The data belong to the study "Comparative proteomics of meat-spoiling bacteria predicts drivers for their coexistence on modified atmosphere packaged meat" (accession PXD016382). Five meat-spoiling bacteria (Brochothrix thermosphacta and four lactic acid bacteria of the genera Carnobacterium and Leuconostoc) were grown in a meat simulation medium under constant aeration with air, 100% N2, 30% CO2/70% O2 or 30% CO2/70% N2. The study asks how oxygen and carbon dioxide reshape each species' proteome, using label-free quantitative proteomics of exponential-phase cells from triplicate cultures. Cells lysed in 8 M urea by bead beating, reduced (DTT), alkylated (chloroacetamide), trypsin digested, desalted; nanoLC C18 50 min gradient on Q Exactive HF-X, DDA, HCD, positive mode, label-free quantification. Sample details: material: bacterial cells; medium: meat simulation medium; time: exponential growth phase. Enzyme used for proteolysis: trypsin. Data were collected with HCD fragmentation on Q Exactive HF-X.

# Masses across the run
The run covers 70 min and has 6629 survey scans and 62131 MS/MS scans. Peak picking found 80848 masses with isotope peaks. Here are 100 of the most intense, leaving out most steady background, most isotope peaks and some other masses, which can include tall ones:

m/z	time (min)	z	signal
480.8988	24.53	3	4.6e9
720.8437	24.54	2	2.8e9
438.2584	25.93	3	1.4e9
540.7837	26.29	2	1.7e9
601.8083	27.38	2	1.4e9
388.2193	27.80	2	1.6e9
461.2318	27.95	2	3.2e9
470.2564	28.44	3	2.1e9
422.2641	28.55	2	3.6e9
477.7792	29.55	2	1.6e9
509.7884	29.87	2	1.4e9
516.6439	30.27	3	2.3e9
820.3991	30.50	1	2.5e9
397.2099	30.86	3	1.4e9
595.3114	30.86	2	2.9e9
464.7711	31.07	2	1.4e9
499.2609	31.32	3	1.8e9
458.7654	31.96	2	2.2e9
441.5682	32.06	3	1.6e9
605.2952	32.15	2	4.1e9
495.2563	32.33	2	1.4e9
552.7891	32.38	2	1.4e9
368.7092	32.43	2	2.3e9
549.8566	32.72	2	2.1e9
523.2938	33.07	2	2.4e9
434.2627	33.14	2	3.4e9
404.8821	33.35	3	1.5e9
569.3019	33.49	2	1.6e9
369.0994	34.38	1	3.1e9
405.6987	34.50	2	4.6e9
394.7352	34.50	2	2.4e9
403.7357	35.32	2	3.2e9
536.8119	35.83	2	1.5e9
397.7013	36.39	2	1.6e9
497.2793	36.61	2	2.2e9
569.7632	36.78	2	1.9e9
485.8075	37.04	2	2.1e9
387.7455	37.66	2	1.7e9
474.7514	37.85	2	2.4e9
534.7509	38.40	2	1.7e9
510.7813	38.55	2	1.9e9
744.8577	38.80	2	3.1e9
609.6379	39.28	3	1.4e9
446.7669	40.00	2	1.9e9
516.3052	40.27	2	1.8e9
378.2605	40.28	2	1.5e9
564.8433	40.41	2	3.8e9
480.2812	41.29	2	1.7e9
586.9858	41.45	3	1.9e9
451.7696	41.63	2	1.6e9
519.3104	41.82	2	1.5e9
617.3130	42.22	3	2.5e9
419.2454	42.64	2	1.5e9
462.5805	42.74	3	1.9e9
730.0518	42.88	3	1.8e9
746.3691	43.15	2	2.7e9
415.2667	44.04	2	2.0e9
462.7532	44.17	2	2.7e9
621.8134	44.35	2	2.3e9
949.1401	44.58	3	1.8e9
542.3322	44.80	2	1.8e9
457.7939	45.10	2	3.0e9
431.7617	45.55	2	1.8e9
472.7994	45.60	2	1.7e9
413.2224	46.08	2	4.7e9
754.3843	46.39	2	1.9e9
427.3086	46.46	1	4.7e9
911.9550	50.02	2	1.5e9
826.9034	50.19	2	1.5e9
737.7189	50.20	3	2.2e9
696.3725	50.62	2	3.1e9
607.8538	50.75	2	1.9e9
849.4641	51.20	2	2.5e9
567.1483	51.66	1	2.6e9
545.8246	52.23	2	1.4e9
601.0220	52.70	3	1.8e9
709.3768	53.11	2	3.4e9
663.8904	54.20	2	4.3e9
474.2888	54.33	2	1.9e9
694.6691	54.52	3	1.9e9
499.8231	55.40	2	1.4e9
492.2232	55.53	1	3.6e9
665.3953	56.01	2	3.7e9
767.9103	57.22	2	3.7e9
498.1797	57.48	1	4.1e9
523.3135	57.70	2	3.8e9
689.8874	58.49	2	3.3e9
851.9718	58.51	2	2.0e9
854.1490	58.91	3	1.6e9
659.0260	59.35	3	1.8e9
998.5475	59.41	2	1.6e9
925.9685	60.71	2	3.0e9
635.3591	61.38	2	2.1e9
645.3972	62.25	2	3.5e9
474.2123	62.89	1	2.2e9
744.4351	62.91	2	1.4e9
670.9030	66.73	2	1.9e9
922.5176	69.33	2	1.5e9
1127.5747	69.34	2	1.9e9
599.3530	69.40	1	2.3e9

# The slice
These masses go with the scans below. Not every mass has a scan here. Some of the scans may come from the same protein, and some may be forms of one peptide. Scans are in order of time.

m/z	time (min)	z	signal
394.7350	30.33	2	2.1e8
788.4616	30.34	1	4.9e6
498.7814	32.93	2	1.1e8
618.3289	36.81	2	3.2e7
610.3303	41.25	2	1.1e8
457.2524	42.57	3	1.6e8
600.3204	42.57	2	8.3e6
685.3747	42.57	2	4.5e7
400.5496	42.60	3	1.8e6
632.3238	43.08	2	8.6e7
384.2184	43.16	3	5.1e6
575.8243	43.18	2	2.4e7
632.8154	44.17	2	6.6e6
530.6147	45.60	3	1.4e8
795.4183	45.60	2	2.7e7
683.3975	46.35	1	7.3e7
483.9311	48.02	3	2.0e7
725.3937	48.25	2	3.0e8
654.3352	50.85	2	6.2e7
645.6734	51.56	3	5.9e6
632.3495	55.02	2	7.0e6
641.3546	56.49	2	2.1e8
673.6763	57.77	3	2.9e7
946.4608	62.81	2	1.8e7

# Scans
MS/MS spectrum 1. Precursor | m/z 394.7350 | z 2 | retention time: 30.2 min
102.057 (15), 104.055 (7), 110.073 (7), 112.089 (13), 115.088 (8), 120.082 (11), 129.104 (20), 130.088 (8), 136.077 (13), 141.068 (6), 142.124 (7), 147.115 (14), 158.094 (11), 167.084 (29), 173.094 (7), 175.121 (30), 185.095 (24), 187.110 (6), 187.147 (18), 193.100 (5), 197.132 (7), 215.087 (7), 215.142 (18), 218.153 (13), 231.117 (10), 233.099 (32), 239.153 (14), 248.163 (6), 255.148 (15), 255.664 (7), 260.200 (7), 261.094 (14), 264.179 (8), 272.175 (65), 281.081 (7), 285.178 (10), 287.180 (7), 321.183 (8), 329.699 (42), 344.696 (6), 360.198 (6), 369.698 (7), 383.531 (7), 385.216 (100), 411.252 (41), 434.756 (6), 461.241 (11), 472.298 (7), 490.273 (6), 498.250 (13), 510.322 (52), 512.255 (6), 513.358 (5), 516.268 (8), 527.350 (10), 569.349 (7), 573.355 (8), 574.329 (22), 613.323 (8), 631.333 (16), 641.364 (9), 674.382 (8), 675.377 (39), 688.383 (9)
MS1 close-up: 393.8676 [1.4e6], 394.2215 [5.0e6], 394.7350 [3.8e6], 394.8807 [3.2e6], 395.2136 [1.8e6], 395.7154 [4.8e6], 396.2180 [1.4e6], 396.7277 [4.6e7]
Peak identities: 102.06 (E immonium); 129.10 (y1-H2O); 130.09 (y1-NH3); 147.12 (y1); 187.15 (a2); 197.13 (b2-H2O); 215.14 (b2); 218.15 (y2); 461.24 (y4); 574.33 (y5); 675.38 (y6)
Call: ITINEAK
P(correct): 98%
Protein: Asparagine--tRNA ligase (asnS, A0AAW9KA48)

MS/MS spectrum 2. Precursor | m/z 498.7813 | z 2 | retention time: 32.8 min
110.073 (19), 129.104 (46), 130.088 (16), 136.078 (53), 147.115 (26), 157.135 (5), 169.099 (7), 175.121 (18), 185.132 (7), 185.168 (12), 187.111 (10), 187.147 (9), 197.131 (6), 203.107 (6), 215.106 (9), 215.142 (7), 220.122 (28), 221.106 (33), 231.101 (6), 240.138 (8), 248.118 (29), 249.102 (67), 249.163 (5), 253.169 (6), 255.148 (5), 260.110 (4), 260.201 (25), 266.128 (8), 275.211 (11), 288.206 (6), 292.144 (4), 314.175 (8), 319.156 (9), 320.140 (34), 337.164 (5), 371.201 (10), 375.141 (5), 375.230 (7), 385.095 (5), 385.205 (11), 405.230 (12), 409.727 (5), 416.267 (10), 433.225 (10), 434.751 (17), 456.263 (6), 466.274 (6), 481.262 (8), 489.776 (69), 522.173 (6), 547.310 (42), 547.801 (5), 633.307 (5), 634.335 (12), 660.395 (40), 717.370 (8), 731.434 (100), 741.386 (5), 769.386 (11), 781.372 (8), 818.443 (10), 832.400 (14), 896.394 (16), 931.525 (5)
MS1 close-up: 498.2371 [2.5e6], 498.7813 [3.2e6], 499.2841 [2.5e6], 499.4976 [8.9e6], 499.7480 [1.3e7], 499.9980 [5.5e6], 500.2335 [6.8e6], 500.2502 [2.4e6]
Peak identities: 110.07 (H immonium); 157.14 (int. AI-CO); 175.12 (y1); 185.13 (int. AI); 248.12 (b2-H2O); 249.10 (b2-NH3); 260.11 (int. MQ); 266.13 (b2); 288.21 (y2); 319.16 (b3-H2O); 320.14 (b3-NH3); 337.16 (b3); 416.27 (y3); 433.23 (b4-NH3); 434.75 (y7^2); 489.78 (p-H2O^2); 547.31 (y4); 660.40 (y5); 731.43 (y6)
Call: QHAIMQIR
P(correct): 99%
Protein: Asparagine--tRNA ligase (asnS, A0AAW9KA48)
Looks chimeric with: VDM[Oxidation]C[Carbamidomethyl]VDLK/2 at m/z 498.24, with 147.12 (y1); 215.11 (b2); 260.20 (y2); 375.23 (y3); 522.17 (b4); 634.34 (y5); 781.37 (y6); 896.39 (y7)

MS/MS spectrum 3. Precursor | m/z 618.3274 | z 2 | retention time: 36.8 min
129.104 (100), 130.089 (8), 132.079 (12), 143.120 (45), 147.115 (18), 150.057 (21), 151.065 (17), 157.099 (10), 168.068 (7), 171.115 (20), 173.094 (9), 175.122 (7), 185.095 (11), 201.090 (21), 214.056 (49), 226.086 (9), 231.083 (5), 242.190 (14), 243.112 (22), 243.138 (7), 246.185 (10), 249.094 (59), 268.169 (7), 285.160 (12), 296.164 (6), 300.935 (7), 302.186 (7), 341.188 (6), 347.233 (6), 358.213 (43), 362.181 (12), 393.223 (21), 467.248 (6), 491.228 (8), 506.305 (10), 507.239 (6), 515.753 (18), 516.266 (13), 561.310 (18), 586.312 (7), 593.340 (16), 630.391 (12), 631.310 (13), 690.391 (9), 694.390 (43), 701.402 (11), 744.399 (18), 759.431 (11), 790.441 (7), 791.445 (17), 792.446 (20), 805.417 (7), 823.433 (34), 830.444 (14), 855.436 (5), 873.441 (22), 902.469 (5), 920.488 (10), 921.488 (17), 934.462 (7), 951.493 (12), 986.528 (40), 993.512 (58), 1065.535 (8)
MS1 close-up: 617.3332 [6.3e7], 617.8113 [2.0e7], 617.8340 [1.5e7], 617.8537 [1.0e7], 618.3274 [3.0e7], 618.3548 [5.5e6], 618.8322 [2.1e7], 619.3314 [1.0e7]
Peak identities: 129.10 (y1-H2O); 130.09 (y1-NH3); 143.12 (a2); 147.12 (y1); 171.12 (b2); 246.19 (y2); 285.16 (b3); 393.22 (y3); 467.25 (y8-H2O^2); 506.31 (y4); 593.34 (y5); 630.39 (y6-CH4SO); 694.39 (y6); 759.43 (y7-CH4SO); 805.42 (y7-H2O); 823.43 (y7); 934.46 (y8-NH3); 951.49 (y8); 1065.54 (y9)
Call: GLNQETSIM[Oxidation]VK
P(correct): 99%
Protein: Asparagine--tRNA ligase (asnS, A0AAW9KA48)
Looks chimeric with: TM[Oxidation]IELDGTPNK/2 at m/z 617.81, with 249.09 (b2); 358.21 (y3); 362.18 (b3); 631.31 (y6); 744.40 (y7); 873.44 (y8); 986.53 (y9)

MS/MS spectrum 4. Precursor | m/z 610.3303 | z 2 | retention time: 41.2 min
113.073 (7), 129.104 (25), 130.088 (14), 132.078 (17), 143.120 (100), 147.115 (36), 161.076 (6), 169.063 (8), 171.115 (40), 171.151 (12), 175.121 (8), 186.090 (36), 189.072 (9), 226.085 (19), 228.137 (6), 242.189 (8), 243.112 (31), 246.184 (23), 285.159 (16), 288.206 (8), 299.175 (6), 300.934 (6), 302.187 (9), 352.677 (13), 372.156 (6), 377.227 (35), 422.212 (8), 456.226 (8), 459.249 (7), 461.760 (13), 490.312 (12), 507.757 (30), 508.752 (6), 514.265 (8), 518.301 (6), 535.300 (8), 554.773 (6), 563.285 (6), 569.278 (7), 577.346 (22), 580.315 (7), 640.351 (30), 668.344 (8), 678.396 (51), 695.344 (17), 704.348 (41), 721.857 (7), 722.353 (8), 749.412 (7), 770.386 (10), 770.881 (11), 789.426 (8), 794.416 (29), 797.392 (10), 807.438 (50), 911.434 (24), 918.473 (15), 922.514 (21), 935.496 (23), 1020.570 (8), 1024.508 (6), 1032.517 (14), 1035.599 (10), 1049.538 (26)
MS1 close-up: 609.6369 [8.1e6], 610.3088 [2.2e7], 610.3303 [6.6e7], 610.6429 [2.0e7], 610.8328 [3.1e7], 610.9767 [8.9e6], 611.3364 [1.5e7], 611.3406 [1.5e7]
Against scan 3, this peptide measures about 15.99 Da lighter. Shared peaks include scan 3's b2, b3, y1 and y2. Shifted by that mass: scan 3's y3 to 377.23, y4 to 490.31, y5 to 577.35, y6 to 678.40, y7 to 807.44.
Peak identities: 129.10 (y1-H2O); 130.09 (y1-NH3); 143.12 (a2); 147.12 (y1); 171.12 (b2); 228.14 (int. LN); 243.11 (int. NQ); 246.18 (y2); 285.16 (b3); 372.16 (int. NQE); 377.23 (y3); 459.25 (y8-H2O^2); 490.31 (y4); 577.35 (y5); 678.40 (y6); 789.43 (y7-H2O); 807.44 (y7); 918.47 (y8-NH3); 935.50 (y8); 1032.52 (y9-NH3); 1049.54 (y9)
Call: GLNQETSIMVK
P(correct): 99%
Protein: Asparagine--tRNA ligase (asnS, A0AAW9KA48)
Looks chimeric with: RPGEEVENLTPDIM[Oxidation]GR/3 at m/z 610.31, with 175.12 (y1); 569.28 (b5); 668.34 (b6); 704.35 (y6); 797.39 (b7); 911.43 (b8)

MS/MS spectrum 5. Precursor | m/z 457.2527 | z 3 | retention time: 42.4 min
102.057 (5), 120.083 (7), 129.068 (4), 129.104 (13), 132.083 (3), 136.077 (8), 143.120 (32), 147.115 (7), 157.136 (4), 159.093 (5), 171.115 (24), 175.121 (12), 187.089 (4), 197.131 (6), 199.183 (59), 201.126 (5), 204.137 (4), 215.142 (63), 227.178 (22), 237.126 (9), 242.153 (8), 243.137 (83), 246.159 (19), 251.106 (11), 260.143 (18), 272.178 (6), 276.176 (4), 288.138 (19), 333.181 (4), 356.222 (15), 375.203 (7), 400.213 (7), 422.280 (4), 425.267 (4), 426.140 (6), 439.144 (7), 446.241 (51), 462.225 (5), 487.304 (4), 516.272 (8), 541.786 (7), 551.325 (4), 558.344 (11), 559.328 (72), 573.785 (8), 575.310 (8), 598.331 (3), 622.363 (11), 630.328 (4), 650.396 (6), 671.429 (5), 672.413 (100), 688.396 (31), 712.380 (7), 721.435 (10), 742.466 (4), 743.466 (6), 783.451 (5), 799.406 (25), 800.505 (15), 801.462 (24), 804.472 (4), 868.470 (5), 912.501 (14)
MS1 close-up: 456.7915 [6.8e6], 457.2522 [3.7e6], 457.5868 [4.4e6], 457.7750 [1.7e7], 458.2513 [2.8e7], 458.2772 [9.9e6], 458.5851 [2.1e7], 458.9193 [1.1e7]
Peak identities: 102.06 (E immonium); 143.12 (a2); 159.09 (W immonium); 171.12 (b2); 175.12 (y1); 400.21 (y7^2); 425.27 (y3); 712.38 (y6); 912.50 (y8)
Call: AVTWISGTEHIR
P(correct): 90%
Protein: Asparagine--tRNA ligase (asnS, A0AAW9KA48)
Looks chimeric with: LEIIAEAR/2 at m/z 457.78, with 243.14 (b2); 246.16 (y2); 356.22 (b3); 375.20 (y3); 446.24 (y4); 559.33 (y5); 672.41 (y6); 801.46 (y7)

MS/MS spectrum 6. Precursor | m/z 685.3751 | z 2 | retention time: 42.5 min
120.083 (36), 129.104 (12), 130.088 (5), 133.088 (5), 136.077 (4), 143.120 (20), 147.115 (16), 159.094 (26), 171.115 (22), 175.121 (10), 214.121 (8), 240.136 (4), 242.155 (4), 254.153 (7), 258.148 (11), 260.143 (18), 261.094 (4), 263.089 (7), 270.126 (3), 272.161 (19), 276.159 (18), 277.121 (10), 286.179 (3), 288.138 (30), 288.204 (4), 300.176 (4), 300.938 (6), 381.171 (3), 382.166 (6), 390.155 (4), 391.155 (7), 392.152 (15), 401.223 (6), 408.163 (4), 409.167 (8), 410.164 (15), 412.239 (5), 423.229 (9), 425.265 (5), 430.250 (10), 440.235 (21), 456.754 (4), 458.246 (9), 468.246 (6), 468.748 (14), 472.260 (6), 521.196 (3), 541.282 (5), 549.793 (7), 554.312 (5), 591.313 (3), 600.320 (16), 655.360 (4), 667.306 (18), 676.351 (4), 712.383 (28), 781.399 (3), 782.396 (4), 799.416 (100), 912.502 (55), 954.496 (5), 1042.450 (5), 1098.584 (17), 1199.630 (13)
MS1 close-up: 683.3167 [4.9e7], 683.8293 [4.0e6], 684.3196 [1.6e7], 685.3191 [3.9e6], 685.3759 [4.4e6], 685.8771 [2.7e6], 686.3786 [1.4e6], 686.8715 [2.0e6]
The same neutral mass as scan 5, in a different charge state and at about the same time. Shared peaks include that scan's b2, y1, y3, y6 and y8.
Peak identities: 143.12 (a2); 159.09 (W immonium); 171.12 (b2); 175.12 (y1); 240.14 (int. ISG-H2O); 254.15 (b3-H2O); 258.15 (int. ISG); 260.14 (int. TW-CO); 270.13 (int. TW-H2O); 272.16 (b3); 288.14 (int. TW); 288.20 (y2); 300.18 (int. WI); 401.22 (int. TWI); 425.27 (y3); 430.25 (a4); 440.24 (b4-H2O); 456.75 (y8^2); 458.25 (b4); 541.28 (y9-NH3^2); 549.79 (y9^2); 554.31 (y4); 591.31 (y10-H2O^2); 600.32 (y10^2); 655.36 (y5); 712.38 (y6); 781.40 (y7-H2O); 782.40 (y7-NH3); 799.42 (y7); 912.50 (y8); 1098.58 (y9); 1199.63 (y10)
Call: AVTWISGTEHIR
P(correct): 99%
Protein: Asparagine--tRNA ligase (asnS, A0AAW9KA48)

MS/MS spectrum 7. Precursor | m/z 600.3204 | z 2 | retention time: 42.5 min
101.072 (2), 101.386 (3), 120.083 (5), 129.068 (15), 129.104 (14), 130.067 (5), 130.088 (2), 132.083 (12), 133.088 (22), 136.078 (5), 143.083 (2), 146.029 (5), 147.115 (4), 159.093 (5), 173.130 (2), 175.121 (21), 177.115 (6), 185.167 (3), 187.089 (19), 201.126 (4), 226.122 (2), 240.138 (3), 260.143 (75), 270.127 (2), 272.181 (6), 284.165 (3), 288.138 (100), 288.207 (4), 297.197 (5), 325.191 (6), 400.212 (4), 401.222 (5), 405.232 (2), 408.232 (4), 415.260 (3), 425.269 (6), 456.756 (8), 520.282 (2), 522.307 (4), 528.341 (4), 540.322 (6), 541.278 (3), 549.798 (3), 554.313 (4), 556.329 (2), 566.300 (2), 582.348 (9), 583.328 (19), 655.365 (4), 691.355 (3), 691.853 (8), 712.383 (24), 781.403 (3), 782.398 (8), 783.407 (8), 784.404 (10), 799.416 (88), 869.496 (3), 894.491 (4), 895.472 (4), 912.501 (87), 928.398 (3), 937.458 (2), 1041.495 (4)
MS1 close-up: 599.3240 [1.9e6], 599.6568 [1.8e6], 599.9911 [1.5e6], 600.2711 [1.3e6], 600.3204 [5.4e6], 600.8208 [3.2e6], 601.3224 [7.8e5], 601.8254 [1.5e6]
Against scan 6, the neutral mass is about 170.11 Da lighter. The two peak together, so the shorter may have broken off the longer in the ion source. The peaks in common include scan 6's y3, y4, y5, y6, y7, y8, y8^2 and y9^2. Moved by the same mass: scan 6's b4 to 288.14 (b2 here).
Peak identities: 159.09 (W immonium); 173.13 (int. IS-CO); 175.12 (y1); 201.13 (int. IS); 260.14 (a2); 270.13 (b2-H2O); 288.14 (b2); 288.21 (y2); 400.21 (y7^2); 401.22 (b3); 425.27 (y3); 456.76 (y8^2); 541.28 (y9-NH3^2); 549.80 (y9^2); 554.31 (y4); 655.37 (y5); 712.38 (y6); 781.40 (y7-H2O); 799.42 (y7); 894.49 (y8-H2O); 895.47 (y8-NH3); 912.50 (y8)
Call: TWISGTEHIR
P(correct): 99%
Protein: Asparagine--tRNA ligase (asnS, A0AAW9KA48)

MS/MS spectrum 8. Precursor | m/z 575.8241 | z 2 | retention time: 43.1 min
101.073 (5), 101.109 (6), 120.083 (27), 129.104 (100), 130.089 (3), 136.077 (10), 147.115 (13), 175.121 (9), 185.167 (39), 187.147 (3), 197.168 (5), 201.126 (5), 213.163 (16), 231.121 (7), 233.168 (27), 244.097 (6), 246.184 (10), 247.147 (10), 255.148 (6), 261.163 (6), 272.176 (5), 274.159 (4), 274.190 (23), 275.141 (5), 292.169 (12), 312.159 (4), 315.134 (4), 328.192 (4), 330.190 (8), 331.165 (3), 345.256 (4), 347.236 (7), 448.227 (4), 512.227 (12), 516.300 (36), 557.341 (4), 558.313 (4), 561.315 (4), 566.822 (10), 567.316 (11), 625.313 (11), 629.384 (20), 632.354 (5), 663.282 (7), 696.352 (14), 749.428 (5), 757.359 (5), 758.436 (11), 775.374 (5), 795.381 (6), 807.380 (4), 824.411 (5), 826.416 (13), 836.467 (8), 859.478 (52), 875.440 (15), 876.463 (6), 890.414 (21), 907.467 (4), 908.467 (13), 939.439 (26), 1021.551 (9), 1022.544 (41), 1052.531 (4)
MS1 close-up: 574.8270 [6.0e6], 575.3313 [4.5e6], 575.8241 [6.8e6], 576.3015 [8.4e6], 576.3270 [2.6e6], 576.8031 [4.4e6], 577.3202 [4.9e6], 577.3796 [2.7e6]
Peak identities: 101.11 (a1); 120.08 (F immonium); 136.08 (Y immonium); 175.12 (y1); 255.15 (y2-NH3); 272.18 (y2); 274.16 (b2-H2O); 275.14 (b2-NH3); 292.17 (b2); 516.30 (y4); 566.82 (p-H2O^2); 567.32 (p-NH3^2); 629.38 (y5); 758.44 (y6); 859.48 (y7); 1022.54 (y8)
Call: KYTELPFPR
P(correct): 99%
Protein: Asparagine--tRNA ligase (asnS, A0AAW9KA48)
Looks chimeric with: VLDQALSM[Oxidation]MK/2 at m/z 576.30, with 147.12 (y1); 213.16 (b2); 328.19 (b3); 512.23 (y4); 625.31 (y5); 696.35 (y6); 824.41 (y7); 939.44 (y8); 1052.53 (y9)

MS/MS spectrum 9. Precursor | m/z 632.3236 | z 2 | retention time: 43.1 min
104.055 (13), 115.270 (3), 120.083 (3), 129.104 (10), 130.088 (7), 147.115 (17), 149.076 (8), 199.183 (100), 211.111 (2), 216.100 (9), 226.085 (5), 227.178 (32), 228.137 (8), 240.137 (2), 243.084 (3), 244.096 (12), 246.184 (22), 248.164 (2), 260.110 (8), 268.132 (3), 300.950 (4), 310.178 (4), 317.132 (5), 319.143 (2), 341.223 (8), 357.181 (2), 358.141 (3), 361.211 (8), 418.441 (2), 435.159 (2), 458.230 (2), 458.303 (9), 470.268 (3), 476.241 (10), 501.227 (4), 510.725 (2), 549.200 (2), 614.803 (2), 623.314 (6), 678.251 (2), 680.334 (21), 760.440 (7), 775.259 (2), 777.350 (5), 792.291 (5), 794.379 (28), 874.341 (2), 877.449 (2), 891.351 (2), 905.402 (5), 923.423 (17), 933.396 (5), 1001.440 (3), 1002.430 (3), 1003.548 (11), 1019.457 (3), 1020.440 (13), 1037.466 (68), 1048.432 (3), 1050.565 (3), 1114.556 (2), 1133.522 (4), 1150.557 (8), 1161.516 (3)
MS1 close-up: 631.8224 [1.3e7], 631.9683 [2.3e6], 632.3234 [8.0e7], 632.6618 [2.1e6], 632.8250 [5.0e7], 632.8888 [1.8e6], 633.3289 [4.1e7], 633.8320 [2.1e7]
Peak identities: 120.08 (F immonium); 129.10 (y1-H2O); 130.09 (y1-NH3); 147.12 (y1); 199.18 (a2); 216.10 (int. NE-CO); 226.09 (int. NE-H2O); 227.18 (b2); 228.14 (int. LN); 244.10 (int. NE); 246.18 (y2); 319.14 (int. NGF); 341.22 (b3); 357.18 (int. LNE); 358.14 (int. NEN); 361.21 (y3); 435.16 (int. GFDD); 458.23 (y4-H2O); 470.27 (b4); 476.24 (y4); 510.73 (y9-NH3^2); 623.31 (y5); 680.33 (y6); 777.35 (y7-NH3); 794.38 (y7); 923.42 (y8); 1001.44 (b9-NH3); 1019.46 (y9-H2O); 1020.44 (y9-NH3); 1037.47 (y9); 1133.52 (y10-NH3); 1150.56 (y10)
Call: LLNENGFDDVK
P(correct): 99%
Protein: Asparagine--tRNA ligase (asnS, A0AAW9KA48)

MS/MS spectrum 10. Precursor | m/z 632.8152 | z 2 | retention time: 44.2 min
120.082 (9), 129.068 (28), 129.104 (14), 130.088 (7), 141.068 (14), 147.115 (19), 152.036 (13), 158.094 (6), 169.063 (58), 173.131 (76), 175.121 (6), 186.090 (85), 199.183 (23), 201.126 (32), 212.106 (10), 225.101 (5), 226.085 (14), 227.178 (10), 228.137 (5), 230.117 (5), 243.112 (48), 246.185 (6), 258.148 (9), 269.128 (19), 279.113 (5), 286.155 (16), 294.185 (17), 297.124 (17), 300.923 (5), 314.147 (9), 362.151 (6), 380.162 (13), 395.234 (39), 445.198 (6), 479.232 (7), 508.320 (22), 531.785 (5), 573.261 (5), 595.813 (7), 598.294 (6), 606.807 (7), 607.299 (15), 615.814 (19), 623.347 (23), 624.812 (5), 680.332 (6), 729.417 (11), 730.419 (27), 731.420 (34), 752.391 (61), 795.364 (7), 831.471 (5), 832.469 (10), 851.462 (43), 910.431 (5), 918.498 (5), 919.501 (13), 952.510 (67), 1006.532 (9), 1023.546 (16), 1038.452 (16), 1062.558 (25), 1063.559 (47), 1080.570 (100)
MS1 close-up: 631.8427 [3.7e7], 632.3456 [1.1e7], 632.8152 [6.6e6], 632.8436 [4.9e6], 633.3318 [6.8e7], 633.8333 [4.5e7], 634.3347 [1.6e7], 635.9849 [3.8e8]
Relative to scan 9, this peptide measures about 0.98 Da heavier. The peaks in common include scan 9's b2, y1, y2 and y6. Moved by the same mass: scan 9's y7 to 795.36, y9 to 1038.45.
Peak identities: 120.08 (F immonium); 129.10 (y1-H2O); 130.09 (y1-NH3); 147.12 (y1); 199.18 (a2); 227.18 (b2); 246.19 (y2); 680.33 (y6); 795.36 (y7); 1038.45 (y9)
Call: LLNEN[Deamidated]GFDDVK
P(correct): 75%
Protein: Asparagine--tRNA ligase (asnS, A0AAW9KA48), if the peptide is right

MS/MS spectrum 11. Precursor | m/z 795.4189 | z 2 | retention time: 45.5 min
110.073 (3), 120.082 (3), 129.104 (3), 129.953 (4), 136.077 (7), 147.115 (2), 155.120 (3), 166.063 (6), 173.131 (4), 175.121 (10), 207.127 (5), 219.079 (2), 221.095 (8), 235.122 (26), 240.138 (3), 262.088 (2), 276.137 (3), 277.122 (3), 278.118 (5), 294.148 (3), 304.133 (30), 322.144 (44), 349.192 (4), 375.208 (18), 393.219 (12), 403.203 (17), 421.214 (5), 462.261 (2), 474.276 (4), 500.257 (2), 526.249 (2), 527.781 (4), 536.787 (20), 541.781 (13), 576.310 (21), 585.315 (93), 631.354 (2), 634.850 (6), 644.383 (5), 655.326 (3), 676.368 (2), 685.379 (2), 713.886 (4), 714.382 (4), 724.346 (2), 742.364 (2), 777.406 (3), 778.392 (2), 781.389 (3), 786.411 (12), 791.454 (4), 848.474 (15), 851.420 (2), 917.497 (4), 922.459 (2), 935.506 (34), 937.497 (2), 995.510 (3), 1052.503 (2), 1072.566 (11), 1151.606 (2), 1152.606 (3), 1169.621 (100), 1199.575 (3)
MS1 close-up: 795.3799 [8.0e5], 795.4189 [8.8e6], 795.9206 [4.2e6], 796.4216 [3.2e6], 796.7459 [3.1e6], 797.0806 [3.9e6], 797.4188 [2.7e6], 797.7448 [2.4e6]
Peak identities: 110.07 (H immonium); 120.08 (F immonium); 136.08 (Y immonium); 175.12 (y1); 207.13 (int. PH-CO); 221.10 (b2); 235.12 (int. PH); 294.15 (a3); 304.13 (b3-H2O); 322.14 (b3); 375.21 (int. GFGL); 393.22 (a4); 403.20 (b4-H2O); 421.21 (b4); 474.28 (y4); 500.26 (b5-H2O); 526.25 (int. PHSGF); 527.78 (y10-H2O^2); 536.79 (y10^2); 576.31 (y11-H2O^2); 585.32 (y11^2); 634.85 (y12^2); 644.38 (y6); 655.33 (b6); 676.37 (y13-H2O^2); 685.38 (y13^2); 713.89 (y14^2); 714.38 (y14^2 isotope); 724.35 (b7-H2O); 742.36 (b7); 786.41 (p-H2O^2); 791.45 (y7); 848.47 (y8); 917.50 (y9-H2O); 935.51 (y9); 1072.57 (y10); 1151.61 (y11-H2O); 1152.61 (y11-H2O isotope); 1169.62 (y11)
Call: YGTVPHSGFGLGLER
P(correct): 99%
Protein: Asparagine--tRNA ligase (asnS, A0AAW9KA48)

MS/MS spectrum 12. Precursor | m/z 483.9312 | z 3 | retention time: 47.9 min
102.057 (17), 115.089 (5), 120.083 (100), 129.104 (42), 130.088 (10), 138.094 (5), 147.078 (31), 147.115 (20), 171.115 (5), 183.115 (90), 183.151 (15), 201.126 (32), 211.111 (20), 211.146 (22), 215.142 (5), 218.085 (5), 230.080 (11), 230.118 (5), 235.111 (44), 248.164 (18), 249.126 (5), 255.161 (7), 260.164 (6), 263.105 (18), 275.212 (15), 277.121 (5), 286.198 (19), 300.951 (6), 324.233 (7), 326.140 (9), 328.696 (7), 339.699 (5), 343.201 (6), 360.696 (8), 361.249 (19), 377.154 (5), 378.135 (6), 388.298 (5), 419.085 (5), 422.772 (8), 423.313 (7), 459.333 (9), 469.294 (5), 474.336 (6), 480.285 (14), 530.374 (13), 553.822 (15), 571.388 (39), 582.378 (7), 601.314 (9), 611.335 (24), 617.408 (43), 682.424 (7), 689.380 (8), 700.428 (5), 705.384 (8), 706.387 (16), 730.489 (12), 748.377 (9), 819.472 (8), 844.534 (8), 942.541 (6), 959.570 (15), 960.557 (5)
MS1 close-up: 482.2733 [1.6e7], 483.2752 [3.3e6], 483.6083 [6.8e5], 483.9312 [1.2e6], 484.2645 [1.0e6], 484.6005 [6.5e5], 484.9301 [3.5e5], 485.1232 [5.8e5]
Peak identities: 102.06 (a1); 120.08 (F immonium); 129.10 (y1-H2O); 130.09 (y1-NH3); 147.12 (y1); 201.13 (a2); 211.11 (b2-H2O); 230.08 (int. DN); 230.12 (int. SAA); 235.11 (int. DF-CO); 263.11 (int. DF); 275.21 (y2); 326.14 (b3-H2O); 343.20 (int. LSAA); 377.15 (int. FDN); 378.14 (int. DFD); 388.30 (y3); 422.77 (y8^2); 459.33 (y4); 480.29 (y9^2); 530.37 (y5); 553.82 (y10^2); 611.34 (y11^2); 617.41 (y6); 730.49 (y7); 844.53 (y8); 942.54 (y9-NH3); 959.57 (y9)
Call: EVDFDNLSAAIKK
P(correct): 99%
Protein: Asparagine--tRNA ligase (asnS, A0AAW9KA48)

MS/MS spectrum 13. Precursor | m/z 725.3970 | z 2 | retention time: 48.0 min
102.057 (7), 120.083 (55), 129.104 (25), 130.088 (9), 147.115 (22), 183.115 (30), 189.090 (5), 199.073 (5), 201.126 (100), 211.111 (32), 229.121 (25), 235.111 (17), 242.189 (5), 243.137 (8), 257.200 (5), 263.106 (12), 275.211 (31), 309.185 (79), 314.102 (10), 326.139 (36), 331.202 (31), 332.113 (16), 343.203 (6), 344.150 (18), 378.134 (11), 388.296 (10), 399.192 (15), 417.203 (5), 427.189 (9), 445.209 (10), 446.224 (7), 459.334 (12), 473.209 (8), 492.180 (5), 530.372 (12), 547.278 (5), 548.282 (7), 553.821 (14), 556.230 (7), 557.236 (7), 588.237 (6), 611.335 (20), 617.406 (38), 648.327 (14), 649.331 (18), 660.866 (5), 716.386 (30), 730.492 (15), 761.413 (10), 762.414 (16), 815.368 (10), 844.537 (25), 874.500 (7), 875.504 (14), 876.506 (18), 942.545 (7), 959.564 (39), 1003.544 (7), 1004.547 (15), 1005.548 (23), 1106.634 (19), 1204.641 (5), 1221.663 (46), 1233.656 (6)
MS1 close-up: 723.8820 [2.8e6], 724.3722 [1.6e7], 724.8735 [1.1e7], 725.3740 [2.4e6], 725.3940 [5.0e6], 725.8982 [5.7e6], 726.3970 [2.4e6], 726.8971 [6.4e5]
Same neutral mass as scan 12, at another charge and at about the same time. Shared peaks include scan 12's y4, y5, y6, y7, y8, y9, y10^2 and y11^2.
Peak identities: 102.06 (a1); 120.08 (F immonium); 129.10 (y1-H2O); 130.09 (y1-NH3); 147.12 (y1); 201.13 (a2); 211.11 (b2-H2O); 229.12 (b2); 235.11 (int. DF-CO); 242.19 (int. IK); 257.20 (y2-H2O); 263.11 (int. DF); 275.21 (y2); 326.14 (b3-H2O); 343.20 (int. LSAA); 344.15 (b3); 378.13 (int. DFD); 388.30 (y3); 459.33 (y4); 473.21 (b4-H2O); 492.18 (int. DFDN); 530.37 (y5); 553.82 (y10^2); 588.24 (b5-H2O); 611.34 (y11^2); 617.41 (y6); 660.87 (y12^2); 716.39 (p-H2O^2); 730.49 (y7); 815.37 (b7-H2O); 844.54 (y8); 942.55 (y9-NH3); 959.56 (y9); 1106.63 (y10); 1204.64 (y11-NH3); 1221.66 (y11)
Call: EVDFDNLSAAIKK
P(correct): 90%
Protein: Asparagine--tRNA ligase (asnS, A0AAW9KA48)

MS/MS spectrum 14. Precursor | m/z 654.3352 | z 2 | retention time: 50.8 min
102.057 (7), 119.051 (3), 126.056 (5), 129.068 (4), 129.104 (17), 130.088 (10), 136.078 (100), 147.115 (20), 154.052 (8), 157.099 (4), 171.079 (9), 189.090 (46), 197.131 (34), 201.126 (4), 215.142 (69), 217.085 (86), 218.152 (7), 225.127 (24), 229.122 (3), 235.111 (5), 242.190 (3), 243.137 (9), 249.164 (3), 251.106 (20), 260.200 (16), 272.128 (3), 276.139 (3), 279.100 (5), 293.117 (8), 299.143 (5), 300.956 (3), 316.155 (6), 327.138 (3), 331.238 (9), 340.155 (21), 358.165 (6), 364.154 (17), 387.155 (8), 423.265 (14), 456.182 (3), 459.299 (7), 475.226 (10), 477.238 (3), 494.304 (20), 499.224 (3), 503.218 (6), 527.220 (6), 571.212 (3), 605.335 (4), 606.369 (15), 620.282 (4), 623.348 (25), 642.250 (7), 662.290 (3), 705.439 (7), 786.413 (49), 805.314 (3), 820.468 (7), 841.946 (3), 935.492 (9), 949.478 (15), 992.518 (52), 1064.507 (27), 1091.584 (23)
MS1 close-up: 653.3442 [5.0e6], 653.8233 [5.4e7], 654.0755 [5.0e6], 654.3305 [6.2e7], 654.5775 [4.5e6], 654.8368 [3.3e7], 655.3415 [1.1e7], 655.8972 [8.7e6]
Peak identities: 102.06 (E immonium); 129.10 (y1-H2O); 130.09 (y1-NH3); 147.12 (y1); 189.09 (a2); 201.13 (y2-NH3); 217.09 (b2); 218.15 (y2); 272.13 (int. VGD); 316.16 (b3); 331.24 (y3); 387.16 (int. VGDD); 459.30 (y4); 606.37 (y5); 705.44 (y6); 820.47 (y7); 935.49 (y8); 992.52 (y9); 1091.58 (y10)
Call: SEVGDDVFQLAK
P(correct): 99%
Protein: Asparagine--tRNA ligase (asnS, A0AAW9KA48)

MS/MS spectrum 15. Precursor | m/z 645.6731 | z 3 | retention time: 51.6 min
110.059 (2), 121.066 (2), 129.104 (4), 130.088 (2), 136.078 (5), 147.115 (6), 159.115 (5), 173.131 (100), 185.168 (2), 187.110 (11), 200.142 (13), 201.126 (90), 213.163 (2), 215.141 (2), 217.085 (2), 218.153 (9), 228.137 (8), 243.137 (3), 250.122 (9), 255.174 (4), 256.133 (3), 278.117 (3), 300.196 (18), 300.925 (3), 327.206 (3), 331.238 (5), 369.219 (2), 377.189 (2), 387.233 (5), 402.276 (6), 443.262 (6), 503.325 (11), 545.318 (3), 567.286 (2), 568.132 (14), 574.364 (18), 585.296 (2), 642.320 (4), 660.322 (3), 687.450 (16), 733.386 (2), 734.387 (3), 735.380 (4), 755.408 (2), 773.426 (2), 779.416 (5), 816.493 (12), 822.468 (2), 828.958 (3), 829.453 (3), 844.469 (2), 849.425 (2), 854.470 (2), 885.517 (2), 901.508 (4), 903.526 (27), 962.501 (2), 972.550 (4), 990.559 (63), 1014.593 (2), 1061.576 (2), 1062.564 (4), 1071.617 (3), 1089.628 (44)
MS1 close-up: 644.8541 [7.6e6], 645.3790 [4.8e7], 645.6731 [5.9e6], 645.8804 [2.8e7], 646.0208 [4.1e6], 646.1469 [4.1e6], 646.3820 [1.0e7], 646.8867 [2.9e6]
Peak identities: 136.08 (Y immonium); 250.12 (a2); 278.12 (b2); 377.19 (b3); 387.23 (y6^2); 779.42 (y14^2); 828.96 (y15^2); 829.45 (y15^2 isotope); 901.51 (y8); 1014.59 (y9)
Call: NYVGEEVEIGAWVANKR via the M+1 peak
P(correct): 50%
Protein: Asparagine--tRNA ligase (asnS, A0AAW9KA48), if the peptide is right

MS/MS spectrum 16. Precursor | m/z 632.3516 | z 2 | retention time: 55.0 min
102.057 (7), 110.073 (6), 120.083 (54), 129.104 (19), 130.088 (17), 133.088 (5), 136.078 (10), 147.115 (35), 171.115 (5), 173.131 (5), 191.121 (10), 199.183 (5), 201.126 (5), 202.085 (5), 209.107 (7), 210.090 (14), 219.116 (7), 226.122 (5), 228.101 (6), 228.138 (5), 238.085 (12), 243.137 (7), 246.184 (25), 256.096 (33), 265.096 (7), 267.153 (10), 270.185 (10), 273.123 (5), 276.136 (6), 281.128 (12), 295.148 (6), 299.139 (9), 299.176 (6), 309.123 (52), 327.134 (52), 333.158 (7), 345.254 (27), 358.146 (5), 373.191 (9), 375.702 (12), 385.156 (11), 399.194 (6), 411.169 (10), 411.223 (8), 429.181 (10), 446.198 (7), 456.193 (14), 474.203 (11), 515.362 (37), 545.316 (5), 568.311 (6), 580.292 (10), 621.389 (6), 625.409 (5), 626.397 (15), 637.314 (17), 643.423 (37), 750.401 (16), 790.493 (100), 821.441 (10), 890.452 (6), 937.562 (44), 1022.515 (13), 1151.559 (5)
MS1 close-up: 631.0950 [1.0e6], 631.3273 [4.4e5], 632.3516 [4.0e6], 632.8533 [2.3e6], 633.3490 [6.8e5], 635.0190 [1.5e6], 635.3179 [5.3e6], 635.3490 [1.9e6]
Peak identities: 120.08 (F immonium); 129.10 (y1-H2O); 130.09 (y1-NH3); 147.12 (y1); 171.12 (int. GI); 191.12 (int. AF-CO); 219.12 (int. AF); 228.10 (a3); 238.09 (b3-H2O); 246.18 (y2); 256.10 (b3); 267.15 (int. FF-CO); 270.19 (int. GIV); 276.14 (int. FQ); 295.15 (int. FF); 299.14 (a4); 299.18 (int. QGI); 309.12 (b4-H2O); 327.13 (b4); 333.16 (int. FQG); 345.25 (y3); 456.19 (b5-H2O); 474.20 (b5); 515.36 (y5); 626.40 (y6-NH3); 643.42 (y6); 790.49 (y7); 937.56 (y8)
Call: D[Dehydrated]GTAFFQGIVVK
P(correct): 50%
Other candidates: DGT[Dehydrated]AFFQGIVVK [40%]
Protein: Asparagine--tRNA ligase (asnS, A0AAW9KA48)

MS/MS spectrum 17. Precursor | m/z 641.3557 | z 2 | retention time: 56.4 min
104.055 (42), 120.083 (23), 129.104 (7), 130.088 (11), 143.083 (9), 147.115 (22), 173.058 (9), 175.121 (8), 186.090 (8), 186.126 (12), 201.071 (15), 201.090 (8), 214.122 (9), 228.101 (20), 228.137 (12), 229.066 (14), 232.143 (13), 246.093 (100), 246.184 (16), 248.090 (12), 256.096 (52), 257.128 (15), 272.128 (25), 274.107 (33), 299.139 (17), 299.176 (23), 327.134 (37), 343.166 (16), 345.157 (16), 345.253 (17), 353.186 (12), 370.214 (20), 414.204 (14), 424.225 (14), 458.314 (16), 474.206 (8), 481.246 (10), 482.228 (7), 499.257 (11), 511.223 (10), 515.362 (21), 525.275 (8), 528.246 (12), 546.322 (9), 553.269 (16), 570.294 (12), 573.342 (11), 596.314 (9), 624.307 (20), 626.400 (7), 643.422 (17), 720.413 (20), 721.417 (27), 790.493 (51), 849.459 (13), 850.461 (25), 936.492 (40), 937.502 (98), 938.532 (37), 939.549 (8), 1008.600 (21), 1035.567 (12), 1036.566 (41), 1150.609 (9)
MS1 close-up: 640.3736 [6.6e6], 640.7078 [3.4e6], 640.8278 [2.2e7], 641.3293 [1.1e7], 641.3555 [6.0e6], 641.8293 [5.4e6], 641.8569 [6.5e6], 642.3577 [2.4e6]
Peak identities: 120.08 (F immonium); 129.10 (y1-H2O); 130.09 (y1-NH3); 147.12 (y1); 173.06 (b2); 246.18 (y2); 256.10 (b3-H2O); 274.11 (b3); 299.18 (int. QGI); 327.13 (b4-H2O); 345.25 (y3); 474.21 (b5-H2O); 515.36 (y5); 546.32 (y10-H2O^2); 626.40 (y6-NH3); 643.42 (y6); 790.49 (y7); 1008.60 (y9)
Call: DGTAFFQGIVVK
P(correct): 99%
Protein: Asparagine--tRNA ligase (asnS, A0AAW9KA48)
Looks chimeric with: MNVSEFDILGR/2 at m/z 640.83, with 175.12 (y1); 232.14 (y2); 246.09 (b2); 458.31 (y4); 573.34 (y5); 720.41 (y6); 849.46 (y7); 936.49 (y8); 1035.57 (y9)

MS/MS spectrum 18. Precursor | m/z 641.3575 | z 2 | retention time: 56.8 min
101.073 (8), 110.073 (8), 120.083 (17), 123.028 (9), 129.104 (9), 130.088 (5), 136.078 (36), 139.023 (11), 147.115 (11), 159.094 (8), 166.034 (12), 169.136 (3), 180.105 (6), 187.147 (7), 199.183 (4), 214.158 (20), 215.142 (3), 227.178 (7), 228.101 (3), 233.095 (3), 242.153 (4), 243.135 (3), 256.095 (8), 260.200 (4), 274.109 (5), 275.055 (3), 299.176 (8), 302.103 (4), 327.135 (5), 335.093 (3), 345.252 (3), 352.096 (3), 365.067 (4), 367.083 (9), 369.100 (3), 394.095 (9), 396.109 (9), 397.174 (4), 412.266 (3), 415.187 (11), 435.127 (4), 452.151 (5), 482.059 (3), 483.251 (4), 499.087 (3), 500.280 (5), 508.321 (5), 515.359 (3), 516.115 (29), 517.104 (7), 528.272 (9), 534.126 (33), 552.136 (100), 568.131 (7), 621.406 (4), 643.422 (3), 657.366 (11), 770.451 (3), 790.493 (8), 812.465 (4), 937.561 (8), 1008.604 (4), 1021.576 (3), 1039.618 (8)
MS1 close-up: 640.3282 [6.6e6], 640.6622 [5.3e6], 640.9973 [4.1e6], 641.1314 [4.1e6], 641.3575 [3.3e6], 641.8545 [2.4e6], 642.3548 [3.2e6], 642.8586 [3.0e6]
Same precursor as scan 17 and at about the same time. Shared peaks include that scan's b3, y1, y3, y5, y6, y7 and y9.
Peak identities: 101.07 (Q immonium); 120.08 (F immonium); 129.10 (y1-H2O); 130.09 (y1-NH3); 147.12 (y1); 256.10 (b3-H2O); 274.11 (b3); 327.14 (b4-H2O); 345.25 (y3); 515.36 (y5); 643.42 (y6); 790.49 (y7); 937.56 (y8); 1008.60 (y9)
Call: DGTAFFQGIVVK
P(correct): 90%
Protein: Asparagine--tRNA ligase (asnS, A0AAW9KA48)

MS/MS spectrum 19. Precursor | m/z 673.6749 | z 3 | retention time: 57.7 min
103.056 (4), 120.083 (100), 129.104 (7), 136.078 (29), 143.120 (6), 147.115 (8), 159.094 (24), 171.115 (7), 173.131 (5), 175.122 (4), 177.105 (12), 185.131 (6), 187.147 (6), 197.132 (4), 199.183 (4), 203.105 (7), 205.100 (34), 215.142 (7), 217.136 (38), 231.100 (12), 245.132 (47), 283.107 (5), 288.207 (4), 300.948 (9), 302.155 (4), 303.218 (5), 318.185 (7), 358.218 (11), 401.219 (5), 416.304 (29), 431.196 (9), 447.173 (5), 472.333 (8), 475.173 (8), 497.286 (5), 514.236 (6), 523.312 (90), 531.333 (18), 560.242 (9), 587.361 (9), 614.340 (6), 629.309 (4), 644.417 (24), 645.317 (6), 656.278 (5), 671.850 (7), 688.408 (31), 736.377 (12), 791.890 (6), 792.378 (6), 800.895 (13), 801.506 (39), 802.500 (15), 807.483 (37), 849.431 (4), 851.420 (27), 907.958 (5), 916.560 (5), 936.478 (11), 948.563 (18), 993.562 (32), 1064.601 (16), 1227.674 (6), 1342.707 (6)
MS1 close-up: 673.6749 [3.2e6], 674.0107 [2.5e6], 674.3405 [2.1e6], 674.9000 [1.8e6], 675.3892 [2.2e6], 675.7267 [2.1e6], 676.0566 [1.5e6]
Peak identities: 120.08 (F immonium); 129.10 (y1-H2O); 136.08 (Y immonium); 143.12 (int. GL-CO); 147.12 (y1); 159.09 (W immonium); 171.12 (int. GL); 177.11 (a2); 187.15 (int. LT-CO); 197.13 (int. LT-H2O); 203.11 (int. TE-CO); 205.10 (b2); 215.14 (int. LT); 231.10 (int. TE); 303.22 (y2); 318.19 (b3); 401.22 (b4-H2O); 416.30 (y3); 475.17 (int. TEED); 497.29 (y7^2); 531.33 (y4); 614.34 (y9^2); 644.42 (y5); 671.85 (y10^2); 736.38 (y11^2); 791.89 (y12-H2O^2); 792.38 (y12-NH3^2); 800.90 (y12^2); 807.48 (y6); 851.42 (y13^2); 907.96 (y14^2); 936.48 (y15^2); 993.56 (y7); 1064.60 (y8); 1227.67 (y9); 1342.71 (y10)
Call: FGLTEEDYAWYLDLRK
P(correct): 99%
Protein: Asparagine--tRNA ligase (asnS, A0AAW9KA48)

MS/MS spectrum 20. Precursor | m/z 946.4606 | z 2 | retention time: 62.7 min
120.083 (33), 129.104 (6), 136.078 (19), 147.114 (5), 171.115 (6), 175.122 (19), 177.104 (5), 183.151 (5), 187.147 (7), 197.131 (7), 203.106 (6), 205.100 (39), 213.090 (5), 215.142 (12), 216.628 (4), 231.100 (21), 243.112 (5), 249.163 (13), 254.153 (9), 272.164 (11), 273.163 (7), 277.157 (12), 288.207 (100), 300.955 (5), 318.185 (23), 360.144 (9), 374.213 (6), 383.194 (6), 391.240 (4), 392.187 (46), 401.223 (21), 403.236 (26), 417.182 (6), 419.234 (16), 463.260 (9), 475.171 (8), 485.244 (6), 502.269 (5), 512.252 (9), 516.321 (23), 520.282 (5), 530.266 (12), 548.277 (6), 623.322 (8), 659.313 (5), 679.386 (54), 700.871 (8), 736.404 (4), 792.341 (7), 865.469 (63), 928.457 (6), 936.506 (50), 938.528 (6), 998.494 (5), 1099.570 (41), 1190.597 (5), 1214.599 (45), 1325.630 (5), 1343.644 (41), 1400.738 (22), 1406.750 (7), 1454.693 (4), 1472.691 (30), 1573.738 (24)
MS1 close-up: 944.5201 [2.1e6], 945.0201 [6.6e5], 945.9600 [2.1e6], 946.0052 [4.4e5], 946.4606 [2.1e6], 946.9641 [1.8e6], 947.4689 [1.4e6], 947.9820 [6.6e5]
Peak identities: 120.08 (F immonium); 136.08 (Y immonium); 171.12 (int. GL); 175.12 (y1); 177.10 (a2); 187.15 (int. LT-CO); 197.13 (int. LT-H2O); 203.11 (int. TE-CO); 205.10 (b2); 213.09 (int. TE-H2O); 215.14 (int. LT); 231.10 (int. TE); 249.16 (int. YL-CO); 254.15 (int. GLT-H2O); 272.16 (int. GLT); 277.16 (int. YL); 288.21 (y2); 318.19 (b3); 360.14 (int. TEE); 391.24 (a4); 392.19 (int. YLD); 401.22 (b4-H2O); 403.24 (y3); 419.23 (b4); 475.17 (int. TEED); 516.32 (y4); 520.28 (a5); 530.27 (b5-H2O); 548.28 (b5); 659.31 (b6-H2O); 679.39 (y5); 865.47 (y6); 936.51 (y7); 1099.57 (y8); 1214.60 (y9); 1325.63 (y10-H2O); 1343.64 (y10); 1472.69 (y11); 1573.74 (y12)
Call: FGLTEEDYAWYLDLR via the M+1 peak
P(correct): 99%
Protein: Asparagine--tRNA ligase (asnS, A0AAW9KA48)

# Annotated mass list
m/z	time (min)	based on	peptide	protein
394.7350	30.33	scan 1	ITINEAK	asnS
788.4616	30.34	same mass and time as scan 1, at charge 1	ITINEAK	asnS
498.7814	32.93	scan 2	QHAIMQIR	asnS
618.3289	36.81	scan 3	GLNQETSIM[Oxidation]VK	asnS
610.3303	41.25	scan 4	GLNQETSIMVK	asnS
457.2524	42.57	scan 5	AVTWISGTEHIR	asnS
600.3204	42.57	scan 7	TWISGTEHIR	asnS
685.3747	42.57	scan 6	AVTWISGTEHIR	asnS
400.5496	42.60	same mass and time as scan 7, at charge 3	TWISGTEHIR	asnS
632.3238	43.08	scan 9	LLNENGFDDVK	asnS
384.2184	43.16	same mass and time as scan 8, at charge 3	KYTELPFPR	asnS
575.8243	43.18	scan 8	KYTELPFPR	asnS
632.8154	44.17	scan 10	LLNEN[Deamidated]GFDDVK (uncertain)	asnS, if the peptide is right
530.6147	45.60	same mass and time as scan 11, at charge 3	YGTVPHSGFGLGLER	asnS
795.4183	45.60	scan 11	YGTVPHSGFGLGLER	asnS
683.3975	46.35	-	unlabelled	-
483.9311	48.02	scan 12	EVDFDNLSAAIKK	asnS
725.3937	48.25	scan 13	EVDFDNLSAAIKK	asnS
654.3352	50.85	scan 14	SEVGDDVFQLAK	asnS
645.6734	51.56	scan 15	NYVGEEVEIGAWVANKR via the M+1 peak (uncertain)	asnS, if the peptide is right
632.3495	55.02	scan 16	D[Dehydrated]GTAFFQGIVVK (site uncertain)	asnS
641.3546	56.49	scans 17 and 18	DGTAFFQGIVVK	asnS
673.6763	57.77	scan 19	FGLTEEDYAWYLDLRK	asnS
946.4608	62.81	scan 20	FGLTEEDYAWYLDLR via the M+1 peak	asnS

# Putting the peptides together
- Scans 1, 2, 3, 4, 5, 6, 7, 8, 9, 11, 12, 13, 14, 16, 17, 18, 19 and 20: 13 peptides of Asparagine--tRNA ligase (asnS, A0AAW9KA48). These scans cover residues 4-10, 39-73, 127-134, 270-278, 287-297 and 363-418 of its 432 residues. Scans 10 and 15 may belong here too.